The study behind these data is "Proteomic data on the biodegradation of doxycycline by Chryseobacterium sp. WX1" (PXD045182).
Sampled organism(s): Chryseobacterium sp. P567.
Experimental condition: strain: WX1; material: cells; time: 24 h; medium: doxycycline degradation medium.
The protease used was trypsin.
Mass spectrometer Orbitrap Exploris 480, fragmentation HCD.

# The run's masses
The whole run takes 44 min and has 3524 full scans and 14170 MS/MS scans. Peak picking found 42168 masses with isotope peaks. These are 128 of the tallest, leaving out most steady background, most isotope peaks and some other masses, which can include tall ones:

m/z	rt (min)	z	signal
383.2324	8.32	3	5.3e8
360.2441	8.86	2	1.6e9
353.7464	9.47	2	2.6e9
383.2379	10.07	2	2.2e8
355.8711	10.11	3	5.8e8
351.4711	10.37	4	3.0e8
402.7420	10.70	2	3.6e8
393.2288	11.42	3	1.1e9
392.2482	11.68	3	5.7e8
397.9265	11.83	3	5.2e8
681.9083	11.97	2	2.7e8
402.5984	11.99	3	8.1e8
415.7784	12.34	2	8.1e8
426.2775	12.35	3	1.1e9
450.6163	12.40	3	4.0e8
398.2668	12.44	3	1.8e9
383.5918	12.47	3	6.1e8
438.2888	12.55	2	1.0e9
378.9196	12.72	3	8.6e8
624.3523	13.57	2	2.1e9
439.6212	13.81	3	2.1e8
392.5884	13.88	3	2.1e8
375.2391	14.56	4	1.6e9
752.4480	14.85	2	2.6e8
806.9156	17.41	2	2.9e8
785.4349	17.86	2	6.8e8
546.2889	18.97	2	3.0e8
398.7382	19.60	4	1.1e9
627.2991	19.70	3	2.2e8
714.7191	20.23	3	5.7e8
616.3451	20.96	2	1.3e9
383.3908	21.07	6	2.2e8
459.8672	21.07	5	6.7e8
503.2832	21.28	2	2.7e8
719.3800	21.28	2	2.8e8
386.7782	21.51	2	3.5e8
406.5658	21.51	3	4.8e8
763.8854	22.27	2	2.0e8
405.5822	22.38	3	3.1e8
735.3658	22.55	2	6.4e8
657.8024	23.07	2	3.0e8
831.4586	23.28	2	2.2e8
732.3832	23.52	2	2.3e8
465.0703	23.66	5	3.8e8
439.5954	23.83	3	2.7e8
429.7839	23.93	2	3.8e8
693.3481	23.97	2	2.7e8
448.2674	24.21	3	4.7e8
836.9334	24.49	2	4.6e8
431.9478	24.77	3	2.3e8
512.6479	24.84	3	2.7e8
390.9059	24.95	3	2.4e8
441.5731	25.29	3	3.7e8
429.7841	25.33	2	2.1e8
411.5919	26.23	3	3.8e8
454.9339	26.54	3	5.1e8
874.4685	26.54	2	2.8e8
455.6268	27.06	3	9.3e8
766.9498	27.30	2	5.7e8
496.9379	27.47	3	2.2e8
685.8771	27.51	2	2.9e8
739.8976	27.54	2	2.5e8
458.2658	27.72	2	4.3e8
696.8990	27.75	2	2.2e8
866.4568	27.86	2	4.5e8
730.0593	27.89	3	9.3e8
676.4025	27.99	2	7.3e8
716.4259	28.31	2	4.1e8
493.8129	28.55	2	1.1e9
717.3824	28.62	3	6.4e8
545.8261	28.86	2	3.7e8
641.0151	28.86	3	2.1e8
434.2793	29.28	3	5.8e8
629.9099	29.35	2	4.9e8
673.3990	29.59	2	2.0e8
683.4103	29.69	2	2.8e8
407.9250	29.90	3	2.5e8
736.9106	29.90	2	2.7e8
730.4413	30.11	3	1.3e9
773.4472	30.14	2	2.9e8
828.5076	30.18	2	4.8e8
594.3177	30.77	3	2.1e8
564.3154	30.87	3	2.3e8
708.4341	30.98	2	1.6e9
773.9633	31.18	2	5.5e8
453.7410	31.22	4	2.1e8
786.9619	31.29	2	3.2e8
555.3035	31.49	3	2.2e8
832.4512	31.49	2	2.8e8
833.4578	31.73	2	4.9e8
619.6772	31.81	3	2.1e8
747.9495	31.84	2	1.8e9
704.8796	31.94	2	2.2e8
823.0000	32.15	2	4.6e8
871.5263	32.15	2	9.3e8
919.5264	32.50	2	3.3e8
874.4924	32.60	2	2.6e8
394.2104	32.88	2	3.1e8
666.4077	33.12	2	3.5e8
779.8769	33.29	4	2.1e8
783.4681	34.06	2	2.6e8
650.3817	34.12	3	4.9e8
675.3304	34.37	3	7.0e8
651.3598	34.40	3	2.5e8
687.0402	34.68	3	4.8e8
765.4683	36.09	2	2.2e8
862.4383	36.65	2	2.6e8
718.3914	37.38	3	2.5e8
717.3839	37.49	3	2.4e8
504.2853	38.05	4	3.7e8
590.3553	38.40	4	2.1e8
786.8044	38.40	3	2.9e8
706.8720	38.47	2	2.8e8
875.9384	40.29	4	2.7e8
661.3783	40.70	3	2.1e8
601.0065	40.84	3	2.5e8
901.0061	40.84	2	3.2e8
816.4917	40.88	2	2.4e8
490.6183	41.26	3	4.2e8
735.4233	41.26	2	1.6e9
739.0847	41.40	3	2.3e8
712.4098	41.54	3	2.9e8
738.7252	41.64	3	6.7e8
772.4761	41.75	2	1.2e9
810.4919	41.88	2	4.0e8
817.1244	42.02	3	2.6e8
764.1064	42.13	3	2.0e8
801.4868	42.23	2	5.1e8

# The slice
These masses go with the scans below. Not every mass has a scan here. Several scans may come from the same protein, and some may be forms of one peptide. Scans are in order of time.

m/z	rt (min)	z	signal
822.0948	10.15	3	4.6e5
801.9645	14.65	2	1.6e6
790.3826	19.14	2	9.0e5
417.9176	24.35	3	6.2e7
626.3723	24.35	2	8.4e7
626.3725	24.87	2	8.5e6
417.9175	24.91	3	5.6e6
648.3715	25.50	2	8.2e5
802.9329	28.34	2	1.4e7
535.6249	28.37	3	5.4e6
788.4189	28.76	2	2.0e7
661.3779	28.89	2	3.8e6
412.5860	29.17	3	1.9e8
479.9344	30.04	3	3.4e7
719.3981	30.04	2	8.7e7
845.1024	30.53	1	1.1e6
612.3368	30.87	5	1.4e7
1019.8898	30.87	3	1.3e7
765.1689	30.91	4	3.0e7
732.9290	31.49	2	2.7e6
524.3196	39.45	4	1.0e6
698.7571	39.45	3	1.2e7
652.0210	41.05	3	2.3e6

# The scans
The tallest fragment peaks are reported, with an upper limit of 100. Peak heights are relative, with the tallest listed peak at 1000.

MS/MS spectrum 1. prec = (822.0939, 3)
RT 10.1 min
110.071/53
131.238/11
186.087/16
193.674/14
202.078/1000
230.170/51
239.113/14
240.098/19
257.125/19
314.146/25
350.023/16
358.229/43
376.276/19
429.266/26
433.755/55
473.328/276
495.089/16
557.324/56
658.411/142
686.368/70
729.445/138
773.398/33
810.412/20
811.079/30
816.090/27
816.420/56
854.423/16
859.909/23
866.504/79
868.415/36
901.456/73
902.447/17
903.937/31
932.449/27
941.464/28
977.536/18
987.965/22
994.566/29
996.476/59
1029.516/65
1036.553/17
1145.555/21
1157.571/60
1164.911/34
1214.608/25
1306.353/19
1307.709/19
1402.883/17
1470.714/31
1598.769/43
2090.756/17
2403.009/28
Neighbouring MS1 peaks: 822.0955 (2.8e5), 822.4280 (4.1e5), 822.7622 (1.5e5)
Sequence: [TMT6plex]-QAQESQQQGQQQHAGQPK[TMT6plex]
How sure: very high, 99%
Close rivals: none close
Source protein: Type VI secretion system contractile sheath protein TssC (EU348_16560, A0A411DQQ7, Chryseobacterium indologenes)
Peak assignments: 110.071 [imm(H)] | 186.087 [internal QG] | 230.170 [intact tag] | 257.125 [internal QQ] | 314.146 [internal QQG] | 358.229 [b1] | 376.276 [y1] | 429.266 [b2] | 433.755 [y6++] | 473.328 [y2] | 557.324 [b3] | 658.411 [y4] | 686.368 [b4] | 729.445 [y5] | 773.398 [b5] | 816.090 [parent-H2O+++] | 816.420 [parent-NH3+++] | 859.909 [b13-NH3++] | 866.504 [y6] | 868.415 [b13++] | 901.456 [b6] | 903.937 [b14++] | 932.449 [b15++] | 977.536 [y7-NH3] | 987.965 [b16-NH3++] | 994.566 [y7] | 996.476 [b16++] | 1029.516 [b7] | 1157.571 [b8] | 1307.709 [y10] | 1470.714 [b11] | 1598.769 [b12]

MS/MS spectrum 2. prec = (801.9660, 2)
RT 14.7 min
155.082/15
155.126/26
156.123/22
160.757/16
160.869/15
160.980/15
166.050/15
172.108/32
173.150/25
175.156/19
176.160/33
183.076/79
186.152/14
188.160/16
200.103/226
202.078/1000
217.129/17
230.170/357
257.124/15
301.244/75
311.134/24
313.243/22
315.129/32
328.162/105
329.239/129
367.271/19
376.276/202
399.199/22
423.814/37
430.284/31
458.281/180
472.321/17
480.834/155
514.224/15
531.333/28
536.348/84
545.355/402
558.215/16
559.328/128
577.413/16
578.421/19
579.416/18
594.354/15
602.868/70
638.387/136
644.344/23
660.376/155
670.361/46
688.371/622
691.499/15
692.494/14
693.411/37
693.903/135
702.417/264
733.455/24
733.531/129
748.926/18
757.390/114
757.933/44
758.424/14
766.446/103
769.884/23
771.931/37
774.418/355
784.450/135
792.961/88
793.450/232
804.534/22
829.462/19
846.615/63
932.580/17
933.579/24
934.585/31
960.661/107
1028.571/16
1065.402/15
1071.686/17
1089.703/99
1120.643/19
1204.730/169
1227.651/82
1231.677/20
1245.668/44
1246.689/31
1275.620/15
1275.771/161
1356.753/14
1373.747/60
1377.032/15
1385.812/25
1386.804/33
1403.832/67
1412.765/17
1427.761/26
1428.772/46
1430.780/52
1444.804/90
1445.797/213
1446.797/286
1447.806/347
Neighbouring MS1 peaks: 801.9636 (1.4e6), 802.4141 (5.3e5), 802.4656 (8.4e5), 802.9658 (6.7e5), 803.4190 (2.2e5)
Sequence: AQQADENLK[TMT6plex]K[TMT6plex]
How sure: very high, 99%
Close rivals: none close
Source protein: Type VI secretion system contractile sheath protein TssC (EU348_16560, A0A411DQQ7, Chryseobacterium indologenes)
Peak assignments: 172.108 [a2] | 183.076 [b2-NH3] | 200.103 [b2] | 230.170 [intact tag] | 311.134 [b3-NH3] | 315.129 [internal QAD] | 328.162 [b3] | 376.276 [y1] | 399.199 [b4] | 514.224 [b5] | 536.348 [y5-H2O++] | 545.355 [y5++] | 594.354 [y6-NH3++] | 602.868 [y6++] | 638.387 [y7++] | 693.411 [y8-H2O++] | 693.903 [y8-NH3++] | 702.417 [y8++] | 733.531 [y2] | 757.933 [y9-NH3++] | 766.446 [y9++] | 792.961 [parent-H2O++] | 793.450 [parent-NH3++] | 846.615 [y3] | 960.661 [y4] | 1071.686 [y5-H2O] | 1089.703 [y5] | 1204.730 [y6] | 1227.651 [b9] | 1275.771 [y7] | 1385.812 [y8-H2O] | 1386.804 [y8-NH3] | 1403.832 [y8]

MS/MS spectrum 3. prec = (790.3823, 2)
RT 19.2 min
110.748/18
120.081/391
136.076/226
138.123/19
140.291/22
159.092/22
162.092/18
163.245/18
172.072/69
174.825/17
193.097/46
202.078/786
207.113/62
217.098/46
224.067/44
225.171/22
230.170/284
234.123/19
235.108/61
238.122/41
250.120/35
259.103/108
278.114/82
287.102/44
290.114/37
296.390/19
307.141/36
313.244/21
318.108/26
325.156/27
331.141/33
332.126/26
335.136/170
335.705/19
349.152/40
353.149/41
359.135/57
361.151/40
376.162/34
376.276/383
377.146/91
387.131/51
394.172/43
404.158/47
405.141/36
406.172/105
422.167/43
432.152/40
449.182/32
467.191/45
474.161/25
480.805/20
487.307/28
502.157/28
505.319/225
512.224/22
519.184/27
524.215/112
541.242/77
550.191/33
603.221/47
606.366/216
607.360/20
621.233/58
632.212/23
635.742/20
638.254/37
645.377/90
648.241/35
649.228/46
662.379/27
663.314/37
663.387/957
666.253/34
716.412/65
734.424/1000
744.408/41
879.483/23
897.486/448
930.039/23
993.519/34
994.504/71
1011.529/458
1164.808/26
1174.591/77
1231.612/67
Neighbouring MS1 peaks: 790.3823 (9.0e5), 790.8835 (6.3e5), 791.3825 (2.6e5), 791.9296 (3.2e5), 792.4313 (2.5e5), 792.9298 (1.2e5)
Sequence: FSNGYNYAGTEK[TMT6plex]
How sure: very high, 99%
Close rivals: none close
Source protein: LD-carboxypeptidase (EU348_19180, A0A411DS46, Chryseobacterium indologenes)
Peak assignments: 120.081 [imm(F)] | 136.076 [imm(Y)] | 172.072 [internal NG] | 207.113 [a2] | 217.098 [b2-H2O] | 230.170 [intact tag] | 235.108 [b2] | 250.120 [internal YN-CO] | 259.103 [internal SNG] | 278.114 [internal YN] | 331.141 [b3-H2O] | 332.126 [b3-NH3] | 335.136 [internal NGY] | 349.152 [b3] | 376.276 [y1] | 406.172 [b4] | 422.167 [internal SNGY] | 487.307 [y2-H2O] | 505.319 [y2] | 606.366 [y3] | 645.377 [y4-H2O] | 663.387 [y4] | 666.253 [b6-NH3] | 716.412 [y5-H2O] | 734.424 [y5] | 879.483 [y6-H2O] | 897.486 [y6] | 993.519 [y7-H2O] | 994.504 [y7-NH3] | 1011.529 [y7] | 1174.591 [y8] | 1231.612 [y9]

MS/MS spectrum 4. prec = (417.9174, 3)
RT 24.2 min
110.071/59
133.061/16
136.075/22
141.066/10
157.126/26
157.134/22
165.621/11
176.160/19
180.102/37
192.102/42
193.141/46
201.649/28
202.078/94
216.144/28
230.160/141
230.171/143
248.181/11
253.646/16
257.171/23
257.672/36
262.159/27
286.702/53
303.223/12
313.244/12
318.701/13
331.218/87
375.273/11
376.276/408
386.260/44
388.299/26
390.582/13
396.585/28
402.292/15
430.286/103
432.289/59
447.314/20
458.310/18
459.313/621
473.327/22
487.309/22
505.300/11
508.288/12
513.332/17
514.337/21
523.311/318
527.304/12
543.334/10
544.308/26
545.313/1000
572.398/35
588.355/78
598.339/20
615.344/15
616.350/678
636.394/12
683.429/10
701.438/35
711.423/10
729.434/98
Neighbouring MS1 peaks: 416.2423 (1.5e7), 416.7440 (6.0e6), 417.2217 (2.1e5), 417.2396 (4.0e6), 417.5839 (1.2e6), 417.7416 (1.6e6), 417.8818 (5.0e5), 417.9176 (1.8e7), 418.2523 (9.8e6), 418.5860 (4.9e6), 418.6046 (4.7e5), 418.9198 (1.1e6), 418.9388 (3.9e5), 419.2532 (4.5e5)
Sequence: [TMT6plex]-TVDALM[Oxidation]K[TMT6plex]
How sure: very high, 98%
Close rivals: none close
Source protein: Small ribosomal subunit protein uS10 (rpsJ, A0A0N0ZUR8, Chryseobacterium indologenes)
Peak assignments: 230.160 [y2-CH4SO++] | 230.171 [intact tag] | 253.646 [y2-NH3++] | 262.159 [y2++] | 286.702 [y3-CH4SO++] | 303.223 [a1] | 318.701 [y3++] | 331.218 [b1] | 376.276 [y1] | 396.585 [parent-CH4SO+++] | 402.292 [a2] | 430.286 [b2] | 459.313 [y2-CH4SO] | 505.300 [y2-H2O] | 523.311 [y2] | 527.304 [b3-H2O] | 545.313 [b3] | 572.398 [y3-CH4SO] | 588.355 [a4] | 598.339 [b4-H2O] | 616.350 [b4] | 636.394 [y3] | 701.438 [a5] | 711.423 [b5-H2O] | 729.434 [b5]

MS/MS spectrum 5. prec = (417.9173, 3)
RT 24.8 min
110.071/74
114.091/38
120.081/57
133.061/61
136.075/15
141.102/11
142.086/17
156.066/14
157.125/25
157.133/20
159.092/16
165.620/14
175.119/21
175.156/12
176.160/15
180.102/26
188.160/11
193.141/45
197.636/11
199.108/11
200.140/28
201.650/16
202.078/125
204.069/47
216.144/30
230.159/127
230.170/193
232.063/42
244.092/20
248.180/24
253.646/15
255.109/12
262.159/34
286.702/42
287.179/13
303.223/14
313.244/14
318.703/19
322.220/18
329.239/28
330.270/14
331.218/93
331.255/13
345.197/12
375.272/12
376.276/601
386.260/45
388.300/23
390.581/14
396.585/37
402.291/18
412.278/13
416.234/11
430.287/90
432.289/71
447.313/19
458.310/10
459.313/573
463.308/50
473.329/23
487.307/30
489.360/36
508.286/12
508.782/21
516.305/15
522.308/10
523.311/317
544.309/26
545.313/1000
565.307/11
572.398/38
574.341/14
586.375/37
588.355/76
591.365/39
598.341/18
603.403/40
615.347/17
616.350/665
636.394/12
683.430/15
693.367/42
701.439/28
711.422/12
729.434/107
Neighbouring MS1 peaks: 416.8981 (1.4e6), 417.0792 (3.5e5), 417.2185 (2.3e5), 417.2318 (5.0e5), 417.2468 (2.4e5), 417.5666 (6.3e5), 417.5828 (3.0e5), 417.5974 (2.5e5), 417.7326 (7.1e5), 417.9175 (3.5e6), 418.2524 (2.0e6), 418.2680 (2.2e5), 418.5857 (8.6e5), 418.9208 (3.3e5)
Same precursor as scan 4. The peaks in common include that scan's b3, b4, b5, y1, y2, y2++, y3 and y3++.
Sequence: [TMT6plex]-TVDALM[Oxidation]K[TMT6plex]
How sure: high, 95%
Close rivals: none close
Source protein: Small ribosomal subunit protein uS10 (rpsJ, A0A0N0ZUR8, Chryseobacterium indologenes)
Peak assignments: 230.159 [y2-CH4SO++] | 230.170 [intact tag] | 253.646 [y2-NH3++] | 262.159 [y2++] | 286.702 [y3-CH4SO++] | 303.223 [a1] | 318.703 [y3++] | 331.218 [b1] | 376.276 [y1] | 396.585 [parent-CH4SO+++] | 402.291 [a2] | 412.278 [b2-H2O] | 430.287 [b2] | 459.313 [y2-CH4SO] | 523.311 [y2] | 545.313 [b3] | 572.398 [y3-CH4SO] | 588.355 [a4] | 598.341 [b4-H2O] | 616.350 [b4] | 636.394 [y3] | 701.439 [a5] | 711.422 [b5-H2O] | 729.434 [b5]

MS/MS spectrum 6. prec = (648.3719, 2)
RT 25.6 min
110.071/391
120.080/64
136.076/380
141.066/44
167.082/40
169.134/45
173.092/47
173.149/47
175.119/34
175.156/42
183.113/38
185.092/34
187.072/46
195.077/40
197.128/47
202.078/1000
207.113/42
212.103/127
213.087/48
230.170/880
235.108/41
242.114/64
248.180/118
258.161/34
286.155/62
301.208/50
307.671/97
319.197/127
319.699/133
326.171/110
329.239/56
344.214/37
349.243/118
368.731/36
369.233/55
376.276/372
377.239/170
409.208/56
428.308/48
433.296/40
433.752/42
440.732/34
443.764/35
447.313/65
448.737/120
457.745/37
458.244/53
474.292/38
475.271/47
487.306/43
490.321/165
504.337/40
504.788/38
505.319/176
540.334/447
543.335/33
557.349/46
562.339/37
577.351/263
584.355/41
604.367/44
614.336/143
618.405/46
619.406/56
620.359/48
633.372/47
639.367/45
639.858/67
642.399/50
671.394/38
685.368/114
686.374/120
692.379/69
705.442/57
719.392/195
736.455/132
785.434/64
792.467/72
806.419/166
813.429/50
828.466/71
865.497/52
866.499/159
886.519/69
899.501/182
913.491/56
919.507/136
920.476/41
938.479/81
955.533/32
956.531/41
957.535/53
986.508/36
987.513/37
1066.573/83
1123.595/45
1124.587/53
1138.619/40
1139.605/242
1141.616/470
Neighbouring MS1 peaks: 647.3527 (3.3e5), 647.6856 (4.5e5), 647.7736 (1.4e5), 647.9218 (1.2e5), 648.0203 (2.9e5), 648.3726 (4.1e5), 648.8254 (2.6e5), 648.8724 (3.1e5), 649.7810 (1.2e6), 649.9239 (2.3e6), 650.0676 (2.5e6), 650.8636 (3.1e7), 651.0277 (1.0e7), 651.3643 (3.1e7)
Sequence: [TMT6plex]-FLNDSNK[TMT6plex]
How sure: very high, 98%
Close rivals: none close
Source protein: Type VI secretion system contractile sheath protein TssC (EU348_16560, A0A411DQQ7, Chryseobacterium indologenes)
Peak assignments: 120.080 [imm(F)] | 230.170 [intact tag] | 349.243 [a1] | 376.276 [y1] | 377.239 [b1] | 490.321 [b2] | 577.351 [y3] | 604.367 [b3] | 639.367 [parent-H2O++] | 639.858 [parent-NH3++] | 692.379 [y4] | 719.392 [b4] | 806.419 [b5] | 919.507 [y6] | 920.476 [b6]

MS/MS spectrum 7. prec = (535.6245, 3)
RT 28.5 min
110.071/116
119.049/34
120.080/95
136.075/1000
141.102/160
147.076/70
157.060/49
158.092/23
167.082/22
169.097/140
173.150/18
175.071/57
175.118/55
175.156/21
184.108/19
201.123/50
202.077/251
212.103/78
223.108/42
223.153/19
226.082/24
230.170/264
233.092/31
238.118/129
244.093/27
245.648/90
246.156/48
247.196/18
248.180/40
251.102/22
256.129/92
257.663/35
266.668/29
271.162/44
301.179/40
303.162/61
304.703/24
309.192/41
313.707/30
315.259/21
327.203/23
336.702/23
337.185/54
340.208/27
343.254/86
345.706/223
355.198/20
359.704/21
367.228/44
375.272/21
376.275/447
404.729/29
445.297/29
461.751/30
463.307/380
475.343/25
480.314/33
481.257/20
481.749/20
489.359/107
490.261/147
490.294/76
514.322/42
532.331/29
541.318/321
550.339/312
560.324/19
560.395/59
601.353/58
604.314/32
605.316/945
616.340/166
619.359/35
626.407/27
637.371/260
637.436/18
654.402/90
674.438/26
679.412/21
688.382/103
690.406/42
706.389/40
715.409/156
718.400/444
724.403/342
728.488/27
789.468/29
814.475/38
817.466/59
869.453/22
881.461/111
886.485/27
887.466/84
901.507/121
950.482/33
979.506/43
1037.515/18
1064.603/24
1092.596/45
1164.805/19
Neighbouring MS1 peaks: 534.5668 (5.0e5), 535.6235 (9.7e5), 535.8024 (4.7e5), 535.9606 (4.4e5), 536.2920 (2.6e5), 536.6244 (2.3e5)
Sequence: [TMT6plex]-LM[Oxidation]DIYSSSSK[TMT6plex]
How sure: very high, 99%
Close rivals: none close
Source protein: Small ribosomal subunit protein uS10 (rpsJ, A0A0N0ZUR8, Chryseobacterium indologenes)
Peak assignments: 136.075 [imm(Y)] | 147.076 [internal SS-CO] | 157.060 [internal SS-H2O] | 175.071 [internal SS] | 223.108 [internal YS-CO] | 223.153 [y2-H2O++] | 230.170 [intact tag] | 233.092 [internal YS-H2O] | 251.102 [internal YS] | 266.668 [y3-H2O++] | 315.259 [a1] | 343.254 [b1] | 376.275 [y1] | 445.297 [y2-H2O] | 463.307 [y2] | 490.294 [b2] | 532.331 [y3-H2O] | 541.318 [b3-CH4SO] | 550.339 [y3] | 605.316 [b3] | 619.359 [y4-H2O] | 637.371 [y4] | 654.402 [b4-CH4SO] | 690.406 [a4] | 706.389 [y5-H2O] | 718.400 [b4] | 724.403 [y5] | 817.466 [b5-CH4SO] | 869.453 [y6-H2O] | 881.461 [b5] | 887.466 [y6] | 950.482 [b6-H2O] | 1037.515 [b7-H2O]

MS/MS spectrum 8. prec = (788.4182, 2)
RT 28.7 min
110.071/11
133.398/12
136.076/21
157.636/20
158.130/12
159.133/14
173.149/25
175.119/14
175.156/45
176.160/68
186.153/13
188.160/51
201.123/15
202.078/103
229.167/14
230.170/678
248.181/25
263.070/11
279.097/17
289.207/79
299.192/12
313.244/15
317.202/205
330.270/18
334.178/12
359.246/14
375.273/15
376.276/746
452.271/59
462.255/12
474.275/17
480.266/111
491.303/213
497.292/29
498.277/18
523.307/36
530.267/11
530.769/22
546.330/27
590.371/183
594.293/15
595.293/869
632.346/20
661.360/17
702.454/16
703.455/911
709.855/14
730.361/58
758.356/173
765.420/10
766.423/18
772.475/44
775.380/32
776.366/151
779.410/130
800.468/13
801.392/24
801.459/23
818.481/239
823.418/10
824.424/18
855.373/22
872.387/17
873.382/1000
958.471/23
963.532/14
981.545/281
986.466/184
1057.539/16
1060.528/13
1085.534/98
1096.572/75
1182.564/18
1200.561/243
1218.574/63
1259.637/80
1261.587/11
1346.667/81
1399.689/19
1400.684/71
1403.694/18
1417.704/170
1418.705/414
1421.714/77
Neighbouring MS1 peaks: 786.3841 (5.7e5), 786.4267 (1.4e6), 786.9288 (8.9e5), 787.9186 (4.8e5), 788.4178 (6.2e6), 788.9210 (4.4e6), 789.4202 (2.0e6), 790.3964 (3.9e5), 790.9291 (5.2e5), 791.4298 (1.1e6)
Sequence: [TMT6plex]-SYDYN[Deamidated]LVDK[TMT6plex]
How sure: very high, 99%
Close rivals: none close
Source protein: Small ribosomal subunit protein uS10 (rpsJ, A0A0N0ZUR8, Chryseobacterium indologenes)
Peak assignments: 136.076 [imm(Y)] | 230.170 [intact tag] | 279.097 [internal YD] | 289.207 [a1] | 317.202 [b1] | 359.246 [y1-NH3] | 376.276 [y1] | 452.271 [a2] | 462.255 [b2-H2O] | 474.275 [y2-NH3] | 480.266 [b2] | 491.303 [y2] | 590.371 [y3] | 595.293 [b3] | 703.455 [y4] | 730.361 [a4] | 758.356 [b4] | 779.410 [parent-H2O++] | 800.468 [y5-H2O] | 801.459 [y5-NH3] | 818.481 [y5] | 855.373 [b5-H2O] | 873.382 [b5] | 958.471 [a6] | 963.532 [y6-H2O] | 981.545 [y6] | 986.466 [b6] | 1057.539 [a7] | 1085.534 [b7] | 1096.572 [y7] | 1200.561 [b8] | 1259.637 [y8]

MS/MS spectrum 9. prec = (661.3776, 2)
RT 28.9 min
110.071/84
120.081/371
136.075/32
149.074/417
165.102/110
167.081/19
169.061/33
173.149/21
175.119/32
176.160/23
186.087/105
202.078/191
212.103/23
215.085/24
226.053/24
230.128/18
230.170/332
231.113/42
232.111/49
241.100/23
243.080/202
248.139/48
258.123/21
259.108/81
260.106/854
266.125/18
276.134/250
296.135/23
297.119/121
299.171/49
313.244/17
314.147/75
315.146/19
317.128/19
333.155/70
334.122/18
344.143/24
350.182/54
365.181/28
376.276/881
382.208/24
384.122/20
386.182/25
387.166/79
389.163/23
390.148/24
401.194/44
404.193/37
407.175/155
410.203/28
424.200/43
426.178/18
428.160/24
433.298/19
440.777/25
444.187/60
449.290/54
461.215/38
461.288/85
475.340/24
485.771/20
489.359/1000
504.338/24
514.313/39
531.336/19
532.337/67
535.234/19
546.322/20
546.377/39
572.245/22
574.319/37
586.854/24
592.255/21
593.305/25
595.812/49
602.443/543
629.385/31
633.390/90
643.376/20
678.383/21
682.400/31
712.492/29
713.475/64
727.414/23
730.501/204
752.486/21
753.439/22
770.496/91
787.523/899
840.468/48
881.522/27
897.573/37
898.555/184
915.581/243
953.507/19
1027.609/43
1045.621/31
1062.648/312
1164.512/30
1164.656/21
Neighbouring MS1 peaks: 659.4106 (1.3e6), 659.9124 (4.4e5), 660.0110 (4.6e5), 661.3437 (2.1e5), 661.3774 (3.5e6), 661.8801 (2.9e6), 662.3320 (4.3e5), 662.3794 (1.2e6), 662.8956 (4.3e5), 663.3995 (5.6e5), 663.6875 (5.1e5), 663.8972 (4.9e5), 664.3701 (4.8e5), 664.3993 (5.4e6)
Sequence: MQFQGQILK[TMT6plex]
How sure: very high, 99%
Close rivals: none close
Source protein: DUF2797 domain-containing protein (EU348_19705, A0A411DSE4, Chryseobacterium indologenes)
Peak assignments: 120.081 [imm(F)] | 186.087 [internal QG] | 230.170 [intact tag] | 232.111 [a2] | 243.080 [b2-NH3] | 248.139 [internal QF-CO] | 260.106 [b2] | 276.134 [internal QF] | 299.171 [internal GQI] | 314.147 [internal QGQ] | 333.155 [internal FQG] | 376.276 [y1] | 389.163 [b3-H2O] | 390.148 [b3-NH3] | 404.193 [internal QFQ] | 407.175 [b3] | 461.215 [internal QFQG] | 489.359 [y2] | 535.234 [b4] | 592.255 [b5] | 602.443 [y3] | 712.492 [y4-H2O] | 713.475 [y4-NH3] | 730.501 [y4] | 770.496 [y5-NH3] | 787.523 [y5] | 898.555 [y6-NH3] | 915.581 [y6] | 1045.621 [y7-NH3] | 1062.648 [y7]

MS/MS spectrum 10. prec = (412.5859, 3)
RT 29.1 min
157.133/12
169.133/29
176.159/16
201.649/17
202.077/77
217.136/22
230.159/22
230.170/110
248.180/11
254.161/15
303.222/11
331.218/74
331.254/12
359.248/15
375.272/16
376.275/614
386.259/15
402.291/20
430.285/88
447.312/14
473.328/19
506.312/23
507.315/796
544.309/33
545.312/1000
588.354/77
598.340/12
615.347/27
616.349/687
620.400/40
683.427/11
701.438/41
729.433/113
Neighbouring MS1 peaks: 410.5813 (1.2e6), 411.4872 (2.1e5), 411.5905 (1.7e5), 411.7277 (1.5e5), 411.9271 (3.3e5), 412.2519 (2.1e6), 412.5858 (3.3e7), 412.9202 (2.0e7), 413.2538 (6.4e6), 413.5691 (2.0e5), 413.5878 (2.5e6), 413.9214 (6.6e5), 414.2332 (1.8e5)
Against scan 5, the neutral mass is about 15.99 Da lighter. Shared peaks include that scan's b1, b2, b3, b4, b5 and y1. Moved by the same mass, divided by the ion's charge: scan 5's y2 to 507.315, y2++ to 254.161, y3 to 620.400.
Sequence: [TMT6plex]-TVDALMK[TMT6plex]
How sure: very high, 98%
Close rivals: none close
Source protein: Small ribosomal subunit protein uS10 (rpsJ, A0A0N0ZUR8, Chryseobacterium indologenes)
Peak assignments: 230.170 [intact tag] | 254.161 [y2++] | 303.222 [a1] | 331.218 [b1] | 359.248 [y1-NH3] | 376.275 [y1] | 402.291 [a2] | 430.285 [b2] | 507.315 [y2] | 545.312 [b3] | 588.354 [a4] | 598.340 [b4-H2O] | 616.349 [b4] | 620.400 [y3] | 701.438 [a5] | 729.433 [b5]

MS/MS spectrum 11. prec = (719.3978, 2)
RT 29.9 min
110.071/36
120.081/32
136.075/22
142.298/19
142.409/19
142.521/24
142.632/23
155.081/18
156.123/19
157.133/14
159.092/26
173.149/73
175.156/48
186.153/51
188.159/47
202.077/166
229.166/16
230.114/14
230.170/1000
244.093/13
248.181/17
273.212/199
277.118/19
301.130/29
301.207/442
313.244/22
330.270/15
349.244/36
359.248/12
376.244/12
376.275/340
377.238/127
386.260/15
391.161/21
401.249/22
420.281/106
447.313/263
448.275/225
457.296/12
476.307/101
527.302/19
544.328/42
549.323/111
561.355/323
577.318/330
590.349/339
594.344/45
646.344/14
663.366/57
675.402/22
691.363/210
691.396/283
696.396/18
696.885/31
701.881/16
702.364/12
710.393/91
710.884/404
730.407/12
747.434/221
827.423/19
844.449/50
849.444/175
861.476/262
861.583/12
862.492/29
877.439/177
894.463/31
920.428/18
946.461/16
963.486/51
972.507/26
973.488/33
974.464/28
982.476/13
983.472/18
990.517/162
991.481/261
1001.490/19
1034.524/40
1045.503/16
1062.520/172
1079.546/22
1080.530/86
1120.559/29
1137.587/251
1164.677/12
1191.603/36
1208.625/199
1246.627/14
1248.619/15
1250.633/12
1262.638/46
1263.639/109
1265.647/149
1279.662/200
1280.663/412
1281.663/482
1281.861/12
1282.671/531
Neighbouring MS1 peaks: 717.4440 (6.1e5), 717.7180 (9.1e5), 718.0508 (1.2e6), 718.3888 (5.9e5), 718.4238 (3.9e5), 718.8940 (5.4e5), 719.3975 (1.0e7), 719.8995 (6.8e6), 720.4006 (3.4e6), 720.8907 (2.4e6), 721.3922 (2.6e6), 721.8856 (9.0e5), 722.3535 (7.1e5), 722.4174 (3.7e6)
Sequence: [TMT6plex]-AFENWNAK[TMT6plex]
How sure: very high, 99%
Close rivals: none close
Source protein: Type VI secretion system contractile sheath protein TssC (EU348_16560, A0A411DQQ7, Chryseobacterium indologenes)
Peak assignments: 120.081 [imm(F)] | 159.092 [imm(W)] | 230.170 [intact tag] | 244.093 [internal EN] | 273.212 [a1] | 277.118 [internal FE] | 301.130 [internal NW] | 301.207 [b1] | 359.248 [y1-NH3] | 376.275 [y1] | 391.161 [internal FEN] | 420.281 [a2] | 447.313 [y2] | 448.275 [b2] | 544.328 [y3-NH3] | 549.323 [a3] | 561.355 [y3] | 577.318 [b3] | 663.366 [a4] | 691.363 [b4] | 710.393 [parent-H2O++] | 710.884 [parent-NH3++] | 730.407 [y4-NH3] | 747.434 [y4] | 844.449 [y5-NH3] | 849.444 [a5] | 861.476 [y5] | 877.439 [b5] | 963.486 [a6] | 972.507 [y6-H2O] | 974.464 [b6-NH3] | 990.517 [y6] | 991.481 [b6] | 1034.524 [a7] | 1062.520 [b7] | 1120.559 [y7-NH3] | 1137.587 [y7]

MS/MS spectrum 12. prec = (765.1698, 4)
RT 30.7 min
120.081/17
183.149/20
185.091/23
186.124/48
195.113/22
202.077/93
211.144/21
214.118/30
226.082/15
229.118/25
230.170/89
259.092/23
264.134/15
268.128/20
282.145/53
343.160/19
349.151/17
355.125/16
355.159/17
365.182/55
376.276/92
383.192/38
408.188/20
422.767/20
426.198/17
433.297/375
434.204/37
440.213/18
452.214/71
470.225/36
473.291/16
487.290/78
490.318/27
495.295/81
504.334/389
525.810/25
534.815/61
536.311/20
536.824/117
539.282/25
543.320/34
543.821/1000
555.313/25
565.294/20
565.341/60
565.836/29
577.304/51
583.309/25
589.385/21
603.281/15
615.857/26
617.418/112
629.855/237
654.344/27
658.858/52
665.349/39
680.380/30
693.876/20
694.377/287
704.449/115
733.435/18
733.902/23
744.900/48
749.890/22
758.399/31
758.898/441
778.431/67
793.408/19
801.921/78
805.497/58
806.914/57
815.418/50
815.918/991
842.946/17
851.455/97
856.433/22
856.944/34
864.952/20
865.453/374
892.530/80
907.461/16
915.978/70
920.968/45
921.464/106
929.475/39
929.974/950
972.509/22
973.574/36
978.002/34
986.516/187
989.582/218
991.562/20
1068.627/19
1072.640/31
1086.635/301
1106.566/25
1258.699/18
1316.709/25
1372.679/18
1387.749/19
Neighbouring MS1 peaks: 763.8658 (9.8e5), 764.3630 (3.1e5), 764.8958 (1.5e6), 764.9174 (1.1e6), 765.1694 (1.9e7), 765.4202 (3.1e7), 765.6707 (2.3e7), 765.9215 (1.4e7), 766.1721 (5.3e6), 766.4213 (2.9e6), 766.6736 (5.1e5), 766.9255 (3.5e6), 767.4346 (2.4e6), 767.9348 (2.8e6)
Sequence: [TMT6plex]-GK[TMT6plex]AEEVGEEENVELPPSTSLAGK[TMT6plex]
How sure: very high, 99%
Close rivals: none close
Source protein: Type VI secretion system contractile sheath protein TssC (EU348_16560, A0A411DQQ7, Chryseobacterium indologenes)
Peak assignments: 183.149 [internal LP-CO] | 185.091 [internal PS] | 186.124 [internal NV-CO] | 195.113 [internal PP] | 211.144 [internal LP] | 214.118 [internal NV] | 229.118 [internal EV] | 230.170 [intact tag] | 259.092 [internal EE] | 264.134 [internal PPS-H2O] | 282.145 [internal PPS] | 343.160 [internal ENV] | 376.276 [y1] | 383.192 [internal PPST] | 422.767 [b4++] | 433.297 [y2] | 470.225 [internal PPSTS] | 487.290 [b5++] | 495.295 [y8++] | 504.334 [y3] | 534.815 [y9-H2O++] | 536.824 [b6++] | 543.821 [y9++] | 583.309 [internal PPSTSL] | 617.418 [y4] | 629.855 [b8++] | 694.377 [b9++] | 704.449 [y5] | 749.890 [b10-H2O++] | 758.898 [b10++] | 805.497 [y6] | 806.914 [b11-H2O++] | 815.918 [b11++] | 856.944 [b12-NH3++] | 865.453 [b12++] | 892.530 [y7] | 920.968 [b13-H2O++] | 921.464 [b13-NH3++] | 929.974 [b13++] | 973.574 [b5] | 978.002 [b14-NH3++] | 986.516 [b14++] | 989.582 [y8] | 1068.627 [y9-H2O] | 1072.640 [b6] | 1086.635 [y9] | 1258.699 [b8] | 1387.749 [b9]

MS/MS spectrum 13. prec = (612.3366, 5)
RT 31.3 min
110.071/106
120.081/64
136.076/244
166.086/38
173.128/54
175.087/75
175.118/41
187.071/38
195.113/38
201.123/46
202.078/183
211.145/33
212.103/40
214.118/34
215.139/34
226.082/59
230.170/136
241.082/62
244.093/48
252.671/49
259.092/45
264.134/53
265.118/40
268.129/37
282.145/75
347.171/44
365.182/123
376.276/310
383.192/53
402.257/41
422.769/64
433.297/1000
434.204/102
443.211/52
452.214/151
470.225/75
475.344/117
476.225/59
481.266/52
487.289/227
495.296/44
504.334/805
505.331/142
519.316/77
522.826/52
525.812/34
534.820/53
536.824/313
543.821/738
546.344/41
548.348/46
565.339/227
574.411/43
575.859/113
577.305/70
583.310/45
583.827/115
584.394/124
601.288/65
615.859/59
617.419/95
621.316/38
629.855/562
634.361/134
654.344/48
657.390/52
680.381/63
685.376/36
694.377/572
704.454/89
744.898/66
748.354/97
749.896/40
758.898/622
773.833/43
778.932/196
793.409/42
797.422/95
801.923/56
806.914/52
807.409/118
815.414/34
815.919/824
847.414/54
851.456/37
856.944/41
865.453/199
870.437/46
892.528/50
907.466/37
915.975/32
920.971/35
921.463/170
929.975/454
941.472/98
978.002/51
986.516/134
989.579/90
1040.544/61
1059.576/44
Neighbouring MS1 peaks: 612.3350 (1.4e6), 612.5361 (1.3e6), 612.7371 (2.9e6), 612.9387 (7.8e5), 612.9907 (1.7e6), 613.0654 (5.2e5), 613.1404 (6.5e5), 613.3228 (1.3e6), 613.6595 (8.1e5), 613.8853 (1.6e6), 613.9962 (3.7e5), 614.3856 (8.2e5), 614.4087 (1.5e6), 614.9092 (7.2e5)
Same neutral mass as scan 12, at another charge. Recurring here: that scan's y2, y3, y4, y5, y7, y8, y8++ and y9++.
Sequence: [TMT6plex]-GK[TMT6plex]AEEVGEEENVELPPSTSLAGK[TMT6plex]
How sure: very high, 99%
Close rivals: none close
Source protein: Type VI secretion system contractile sheath protein TssC (EU348_16560, A0A411DQQ7, Chryseobacterium indologenes)
Peak assignments: 173.128 [internal SL-CO] | 187.071 [internal GE] | 195.113 [internal PP] | 201.123 [internal SL] | 211.145 [internal LP] | 214.118 [internal NV] | 226.082 [internal EN-H2O] | 230.170 [intact tag] | 241.082 [internal EE-H2O] | 244.093 [internal EN] | 252.671 [y3++] | 259.092 [internal EE] | 264.134 [internal PPS-H2O] | 282.145 [internal PPS] | 376.276 [y1] | 383.192 [internal PPST] | 422.769 [b4++] | 433.297 [y2] | 470.225 [internal PPSTS] | 487.289 [b5++] | 495.296 [y8++] | 504.334 [y3] | 534.820 [y9-H2O++] | 536.824 [b6++] | 543.821 [y9++] | 565.339 [b7++] | 583.310 [internal PPSTSL] | 617.419 [y4] | 629.855 [b8++] | 685.376 [b9-H2O++] | 694.377 [b9++] | 704.454 [y5] | 749.896 [b10-H2O++] | 758.898 [b10++] | 806.914 [b11-H2O++] | 807.409 [b11-NH3++] | 815.919 [b11++] | 856.944 [b12-NH3++] | 865.453 [b12++] | 892.528 [y7] | 920.971 [b13-H2O++] | 921.463 [b13-NH3++] | 929.975 [b13++] | 978.002 [b14-NH3++] | 986.516 [b14++] | 989.579 [y8]

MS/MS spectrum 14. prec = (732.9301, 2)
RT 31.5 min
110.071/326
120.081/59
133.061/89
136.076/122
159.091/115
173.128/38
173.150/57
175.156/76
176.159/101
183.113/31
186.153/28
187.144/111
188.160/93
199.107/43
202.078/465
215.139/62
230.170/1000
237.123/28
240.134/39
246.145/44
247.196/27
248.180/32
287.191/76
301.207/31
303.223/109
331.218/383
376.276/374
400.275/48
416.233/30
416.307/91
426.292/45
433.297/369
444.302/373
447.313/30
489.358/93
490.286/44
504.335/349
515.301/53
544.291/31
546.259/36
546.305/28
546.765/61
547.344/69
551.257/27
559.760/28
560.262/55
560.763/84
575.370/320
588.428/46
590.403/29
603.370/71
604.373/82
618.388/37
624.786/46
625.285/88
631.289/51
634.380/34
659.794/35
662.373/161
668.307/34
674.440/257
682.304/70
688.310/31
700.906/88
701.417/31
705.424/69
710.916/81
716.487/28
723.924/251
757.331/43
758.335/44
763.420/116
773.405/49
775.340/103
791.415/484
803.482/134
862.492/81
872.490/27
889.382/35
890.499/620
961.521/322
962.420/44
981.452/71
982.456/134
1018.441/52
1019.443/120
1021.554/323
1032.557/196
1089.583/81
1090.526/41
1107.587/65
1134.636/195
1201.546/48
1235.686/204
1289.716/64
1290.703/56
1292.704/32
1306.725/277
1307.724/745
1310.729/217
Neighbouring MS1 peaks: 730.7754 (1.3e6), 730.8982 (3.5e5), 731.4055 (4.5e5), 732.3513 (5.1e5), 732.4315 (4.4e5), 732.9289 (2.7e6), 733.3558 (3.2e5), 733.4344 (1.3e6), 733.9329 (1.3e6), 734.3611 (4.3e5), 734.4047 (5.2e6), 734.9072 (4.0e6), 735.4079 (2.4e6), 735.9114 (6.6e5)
Sequence: [TMT6plex]-TLMSQ[Deamidated]VAAGK[TMT6plex]
How sure: very high, 99%
Close rivals: none close
Source protein: Type VI secretion system contractile sheath protein TssC (EU348_16560, A0A411DQQ7, Chryseobacterium indologenes)
Peak assignments: 230.170 [intact tag] | 303.223 [a1] | 331.218 [b1] | 376.276 [y1] | 416.307 [a2] | 426.292 [b2-H2O] | 433.297 [y2] | 444.302 [b2] | 504.335 [y3] | 547.344 [a3] | 575.370 [y4] | 634.380 [a4] | 662.373 [b4] | 674.440 [y5] | 723.924 [parent-H2O++] | 763.420 [a5] | 773.405 [b5-H2O] | 791.415 [b5] | 803.482 [y6] | 961.521 [b7] | 1021.554 [y8] | 1032.557 [b8] | 1089.583 [b9] | 1134.636 [y9]

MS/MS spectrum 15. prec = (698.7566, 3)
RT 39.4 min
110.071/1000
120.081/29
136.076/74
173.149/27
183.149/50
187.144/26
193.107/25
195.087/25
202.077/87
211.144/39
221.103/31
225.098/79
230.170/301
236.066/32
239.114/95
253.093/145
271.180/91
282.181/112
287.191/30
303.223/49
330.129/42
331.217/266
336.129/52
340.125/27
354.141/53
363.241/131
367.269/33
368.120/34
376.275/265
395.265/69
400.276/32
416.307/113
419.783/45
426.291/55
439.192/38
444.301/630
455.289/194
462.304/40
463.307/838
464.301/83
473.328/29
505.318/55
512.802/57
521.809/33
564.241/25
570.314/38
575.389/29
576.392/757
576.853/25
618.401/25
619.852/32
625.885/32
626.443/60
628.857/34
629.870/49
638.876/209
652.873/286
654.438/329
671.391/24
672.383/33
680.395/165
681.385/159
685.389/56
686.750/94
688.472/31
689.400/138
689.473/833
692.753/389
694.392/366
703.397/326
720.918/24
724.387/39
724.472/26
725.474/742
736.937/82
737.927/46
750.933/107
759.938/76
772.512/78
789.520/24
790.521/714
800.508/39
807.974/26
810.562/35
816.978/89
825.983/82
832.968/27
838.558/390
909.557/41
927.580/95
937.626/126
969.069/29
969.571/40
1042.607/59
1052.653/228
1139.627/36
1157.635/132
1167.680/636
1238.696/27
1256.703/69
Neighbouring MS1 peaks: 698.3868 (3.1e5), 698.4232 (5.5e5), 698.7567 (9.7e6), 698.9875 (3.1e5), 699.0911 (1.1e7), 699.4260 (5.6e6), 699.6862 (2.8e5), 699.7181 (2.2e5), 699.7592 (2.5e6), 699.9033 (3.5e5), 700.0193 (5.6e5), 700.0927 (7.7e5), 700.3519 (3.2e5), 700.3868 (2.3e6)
Sequence: [TMT6plex]-TIPIAIVDDHTLISK[TMT6plex]
How sure: very high, 99%
Close rivals: none close
Source protein: Response regulator transcription factor (EU348_18610, A0A411DRS5, Chryseobacterium indologenes)
Peak assignments: 110.071 [imm(H)] | 183.149 [internal IP-CO] | 211.144 [internal IP] | 221.103 [internal HT-H2O] | 225.098 [internal DH-CO] | 230.170 [intact tag] | 239.114 [internal HT] | 253.093 [internal DH] | 282.181 [internal PIA] | 303.223 [a1] | 330.129 [internal VDD] | 331.217 [b1] | 336.129 [internal DHT-H2O] | 354.141 [internal DHT] | 368.120 [internal DDH] | 376.275 [y1] | 395.265 [internal IPIA] | 416.307 [a2] | 426.291 [b2-H2O] | 444.301 [b2] | 455.289 [y6-H2O++] | 463.307 [y2] | 512.802 [y7-H2O++] | 521.809 [y7++] | 570.314 [y8-H2O++] | 576.392 [y3] | 619.852 [y9-H2O++] | 626.443 [a4] | 628.857 [y9++] | 652.873 [b10++] | 654.438 [b4] | 689.473 [y4] | 692.753 [parent-H2O+++] | 694.392 [b11-H2O++] | 703.397 [b11++] | 720.918 [y11++] | 725.474 [b5] | 750.933 [b12-H2O++] | 759.938 [b12++] | 772.512 [y5-H2O] | 790.521 [y5] | 810.562 [a6] | 816.978 [y13-H2O++] | 825.983 [y13++] | 838.558 [b6] | 927.580 [y6] | 937.626 [b7] | 1042.607 [y7] | 1052.653 [b8] | 1139.627 [y8-H2O] | 1157.635 [y8] | 1167.680 [b9] | 1238.696 [y9-H2O] | 1256.703 [y9]

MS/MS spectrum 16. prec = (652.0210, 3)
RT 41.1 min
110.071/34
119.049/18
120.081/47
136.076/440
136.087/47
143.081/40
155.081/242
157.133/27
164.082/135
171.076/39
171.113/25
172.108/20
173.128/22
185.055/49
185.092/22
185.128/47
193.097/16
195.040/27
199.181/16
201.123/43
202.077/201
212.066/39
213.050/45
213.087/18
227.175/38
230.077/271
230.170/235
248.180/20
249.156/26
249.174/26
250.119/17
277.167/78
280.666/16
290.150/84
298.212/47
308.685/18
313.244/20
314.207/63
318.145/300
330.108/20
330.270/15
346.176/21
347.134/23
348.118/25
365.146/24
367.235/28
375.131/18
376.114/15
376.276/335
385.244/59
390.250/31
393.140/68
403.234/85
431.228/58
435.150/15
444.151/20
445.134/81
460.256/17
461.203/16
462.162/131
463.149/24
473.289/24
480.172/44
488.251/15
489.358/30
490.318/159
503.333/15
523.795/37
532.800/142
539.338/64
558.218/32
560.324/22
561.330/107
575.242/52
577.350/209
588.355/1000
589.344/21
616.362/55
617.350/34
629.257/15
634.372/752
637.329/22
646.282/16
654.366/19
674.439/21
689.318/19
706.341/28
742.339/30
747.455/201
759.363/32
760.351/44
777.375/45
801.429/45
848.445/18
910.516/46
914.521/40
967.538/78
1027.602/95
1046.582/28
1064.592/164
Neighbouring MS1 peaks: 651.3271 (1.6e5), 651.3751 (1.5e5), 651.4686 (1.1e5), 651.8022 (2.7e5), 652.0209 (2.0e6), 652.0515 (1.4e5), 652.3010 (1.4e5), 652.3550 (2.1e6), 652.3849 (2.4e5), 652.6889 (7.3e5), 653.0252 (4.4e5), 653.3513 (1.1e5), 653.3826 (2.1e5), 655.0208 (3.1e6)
Sequence: DNYSLLAIPGYLGSNK[TMT6plex]
How sure: low, 50%
Close rivals: DNYSILAIPGYLGSNK[TMT6plex] (low, 50%)
Source protein: Type VI secretion system contractile sheath protein TssC (EU348_16560, A0A411DQQ7, Chryseobacterium indologenes)
Peak assignments for the leading candidate: 136.076 [imm(Y)] | 155.081 [internal PG] | 157.133 [internal LA-CO] | 171.113 [internal LG] | 173.128 [internal SL-CO] | 185.128 [internal LA] | 199.181 [internal LL-CO] | 201.123 [internal SL] | 212.066 [b2-H2O] | 213.050 [b2-NH3] | 227.175 [internal LL] | 230.077 [b2] | 230.170 [intact tag] | 280.666 [y3-NH3++] | 298.212 [internal LLA] | 308.685 [y4-H2O++] | 314.207 [internal SLL] | 318.145 [internal PGY] | 365.146 [a3] | 375.131 [b3-H2O] | 376.114 [b3-NH3] | 376.276 [y1] | 385.244 [internal SLLA] | 393.140 [b3] | 431.228 [internal IPGY] | 462.162 [b4-H2O] | 463.149 [b4-NH3] | 473.289 [y2-NH3] | 480.172 [b4] | 488.251 [internal PGYLG] | 490.318 [y2] | 523.795 [y8-H2O++] | 532.800 [y8++] | 560.324 [y3-NH3] | 575.242 [b5-H2O] | 577.350 [y3] | 589.344 [y9++] | 616.362 [y4-H2O] | 617.350 [y4-NH3] | 634.372 [y4] | 689.318 [b6-NH3] | 706.341 [b6] | 747.455 [y5] | 759.363 [b7-H2O] | 760.351 [b7-NH3] | 777.375 [b7] | 910.516 [y6] | 967.538 [y7] | 1046.582 [y8-H2O] | 1064.592 [y8]

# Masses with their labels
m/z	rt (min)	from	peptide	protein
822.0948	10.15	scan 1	[TMT6plex]-QAQESQQQGQQQHAGQPK[TMT6plex]	Type VI secretion system contractile sheath protein TssC (A0A411DQQ7)
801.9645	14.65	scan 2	AQQADENLK[TMT6plex]K[TMT6plex]	Type VI secretion system contractile sheath protein TssC (A0A411DQQ7)
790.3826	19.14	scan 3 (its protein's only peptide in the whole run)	FSNGYNYAGTEK[TMT6plex]	LD-carboxypeptidase (A0A411DS46) (rests on one peptide)
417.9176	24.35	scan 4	[TMT6plex]-TVDALM[Oxidation]K[TMT6plex]	rpsJ
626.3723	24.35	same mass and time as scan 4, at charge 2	[TMT6plex]-TVDALM[Oxidation]K[TMT6plex]	rpsJ
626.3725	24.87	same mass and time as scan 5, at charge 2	[TMT6plex]-TVDALM[Oxidation]K[TMT6plex]	rpsJ
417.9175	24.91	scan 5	[TMT6plex]-TVDALM[Oxidation]K[TMT6plex]	rpsJ
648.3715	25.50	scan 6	[TMT6plex]-FLNDSNK[TMT6plex]	Type VI secretion system contractile sheath protein TssC (A0A411DQQ7)
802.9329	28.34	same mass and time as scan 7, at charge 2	[TMT6plex]-LM[Oxidation]DIYSSSSK[TMT6plex]	rpsJ
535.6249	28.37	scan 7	[TMT6plex]-LM[Oxidation]DIYSSSSK[TMT6plex]	rpsJ
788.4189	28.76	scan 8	[TMT6plex]-SYDYN[Deamidated]LVDK[TMT6plex]	rpsJ
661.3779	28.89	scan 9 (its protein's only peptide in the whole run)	MQFQGQILK[TMT6plex]	DUF2797 domain-containing protein (A0A411DSE4) (rests on one peptide)
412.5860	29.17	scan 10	[TMT6plex]-TVDALMK[TMT6plex]	rpsJ
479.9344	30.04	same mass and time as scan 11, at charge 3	[TMT6plex]-AFENWNAK[TMT6plex]	Type VI secretion system contractile sheath protein TssC (A0A411DQQ7)
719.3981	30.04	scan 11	[TMT6plex]-AFENWNAK[TMT6plex]	Type VI secretion system contractile sheath protein TssC (A0A411DQQ7)
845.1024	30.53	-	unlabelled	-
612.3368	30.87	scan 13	[TMT6plex]-GK[TMT6plex]AEEVGEEENVELPPSTSLAGK[TMT6plex]	Type VI secretion system contractile sheath protein TssC (A0A411DQQ7)
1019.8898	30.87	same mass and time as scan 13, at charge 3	[TMT6plex]-GK[TMT6plex]AEEVGEEENVELPPSTSLAGK[TMT6plex]	Type VI secretion system contractile sheath protein TssC (A0A411DQQ7)
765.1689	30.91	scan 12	[TMT6plex]-GK[TMT6plex]AEEVGEEENVELPPSTSLAGK[TMT6plex]	Type VI secretion system contractile sheath protein TssC (A0A411DQQ7)
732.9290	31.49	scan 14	[TMT6plex]-TLMSQ[Deamidated]VAAGK[TMT6plex]	Type VI secretion system contractile sheath protein TssC (A0A411DQQ7)
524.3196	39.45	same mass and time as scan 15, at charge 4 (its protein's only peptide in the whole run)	[TMT6plex]-TIPIAIVDDHTLISK[TMT6plex]	Response regulator transcription factor (A0A411DRS5) (rests on one peptide)
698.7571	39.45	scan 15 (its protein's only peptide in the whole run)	[TMT6plex]-TIPIAIVDDHTLISK[TMT6plex]	Response regulator transcription factor (A0A411DRS5) (rests on one peptide)
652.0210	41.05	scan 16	DNYSLLAIPGYLGSNK[TMT6plex] (I or L uncertain)	Type VI secretion system contractile sheath protein TssC (A0A411DQQ7)

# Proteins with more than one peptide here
- Scans 1, 2, 6, 11, 12, 13, 14 and 16: 7 peptides of Type VI secretion system contractile sheath protein TssC (EU348_16560, A0A411DQQ7, Chryseobacterium indologenes). These scans cover residues 6-23, 60-66, 101-110, 181-196, 255-277, 281-290 and 368-375 of its 453 residues.
- Scans 4, 5, 7, 8 and 10: 3 peptides of Small ribosomal subunit protein uS10 (rpsJ, A0A0N0ZUR8, Chryseobacterium indologenes). These scans cover residues 11-19 and 72-88 of its 101 residues.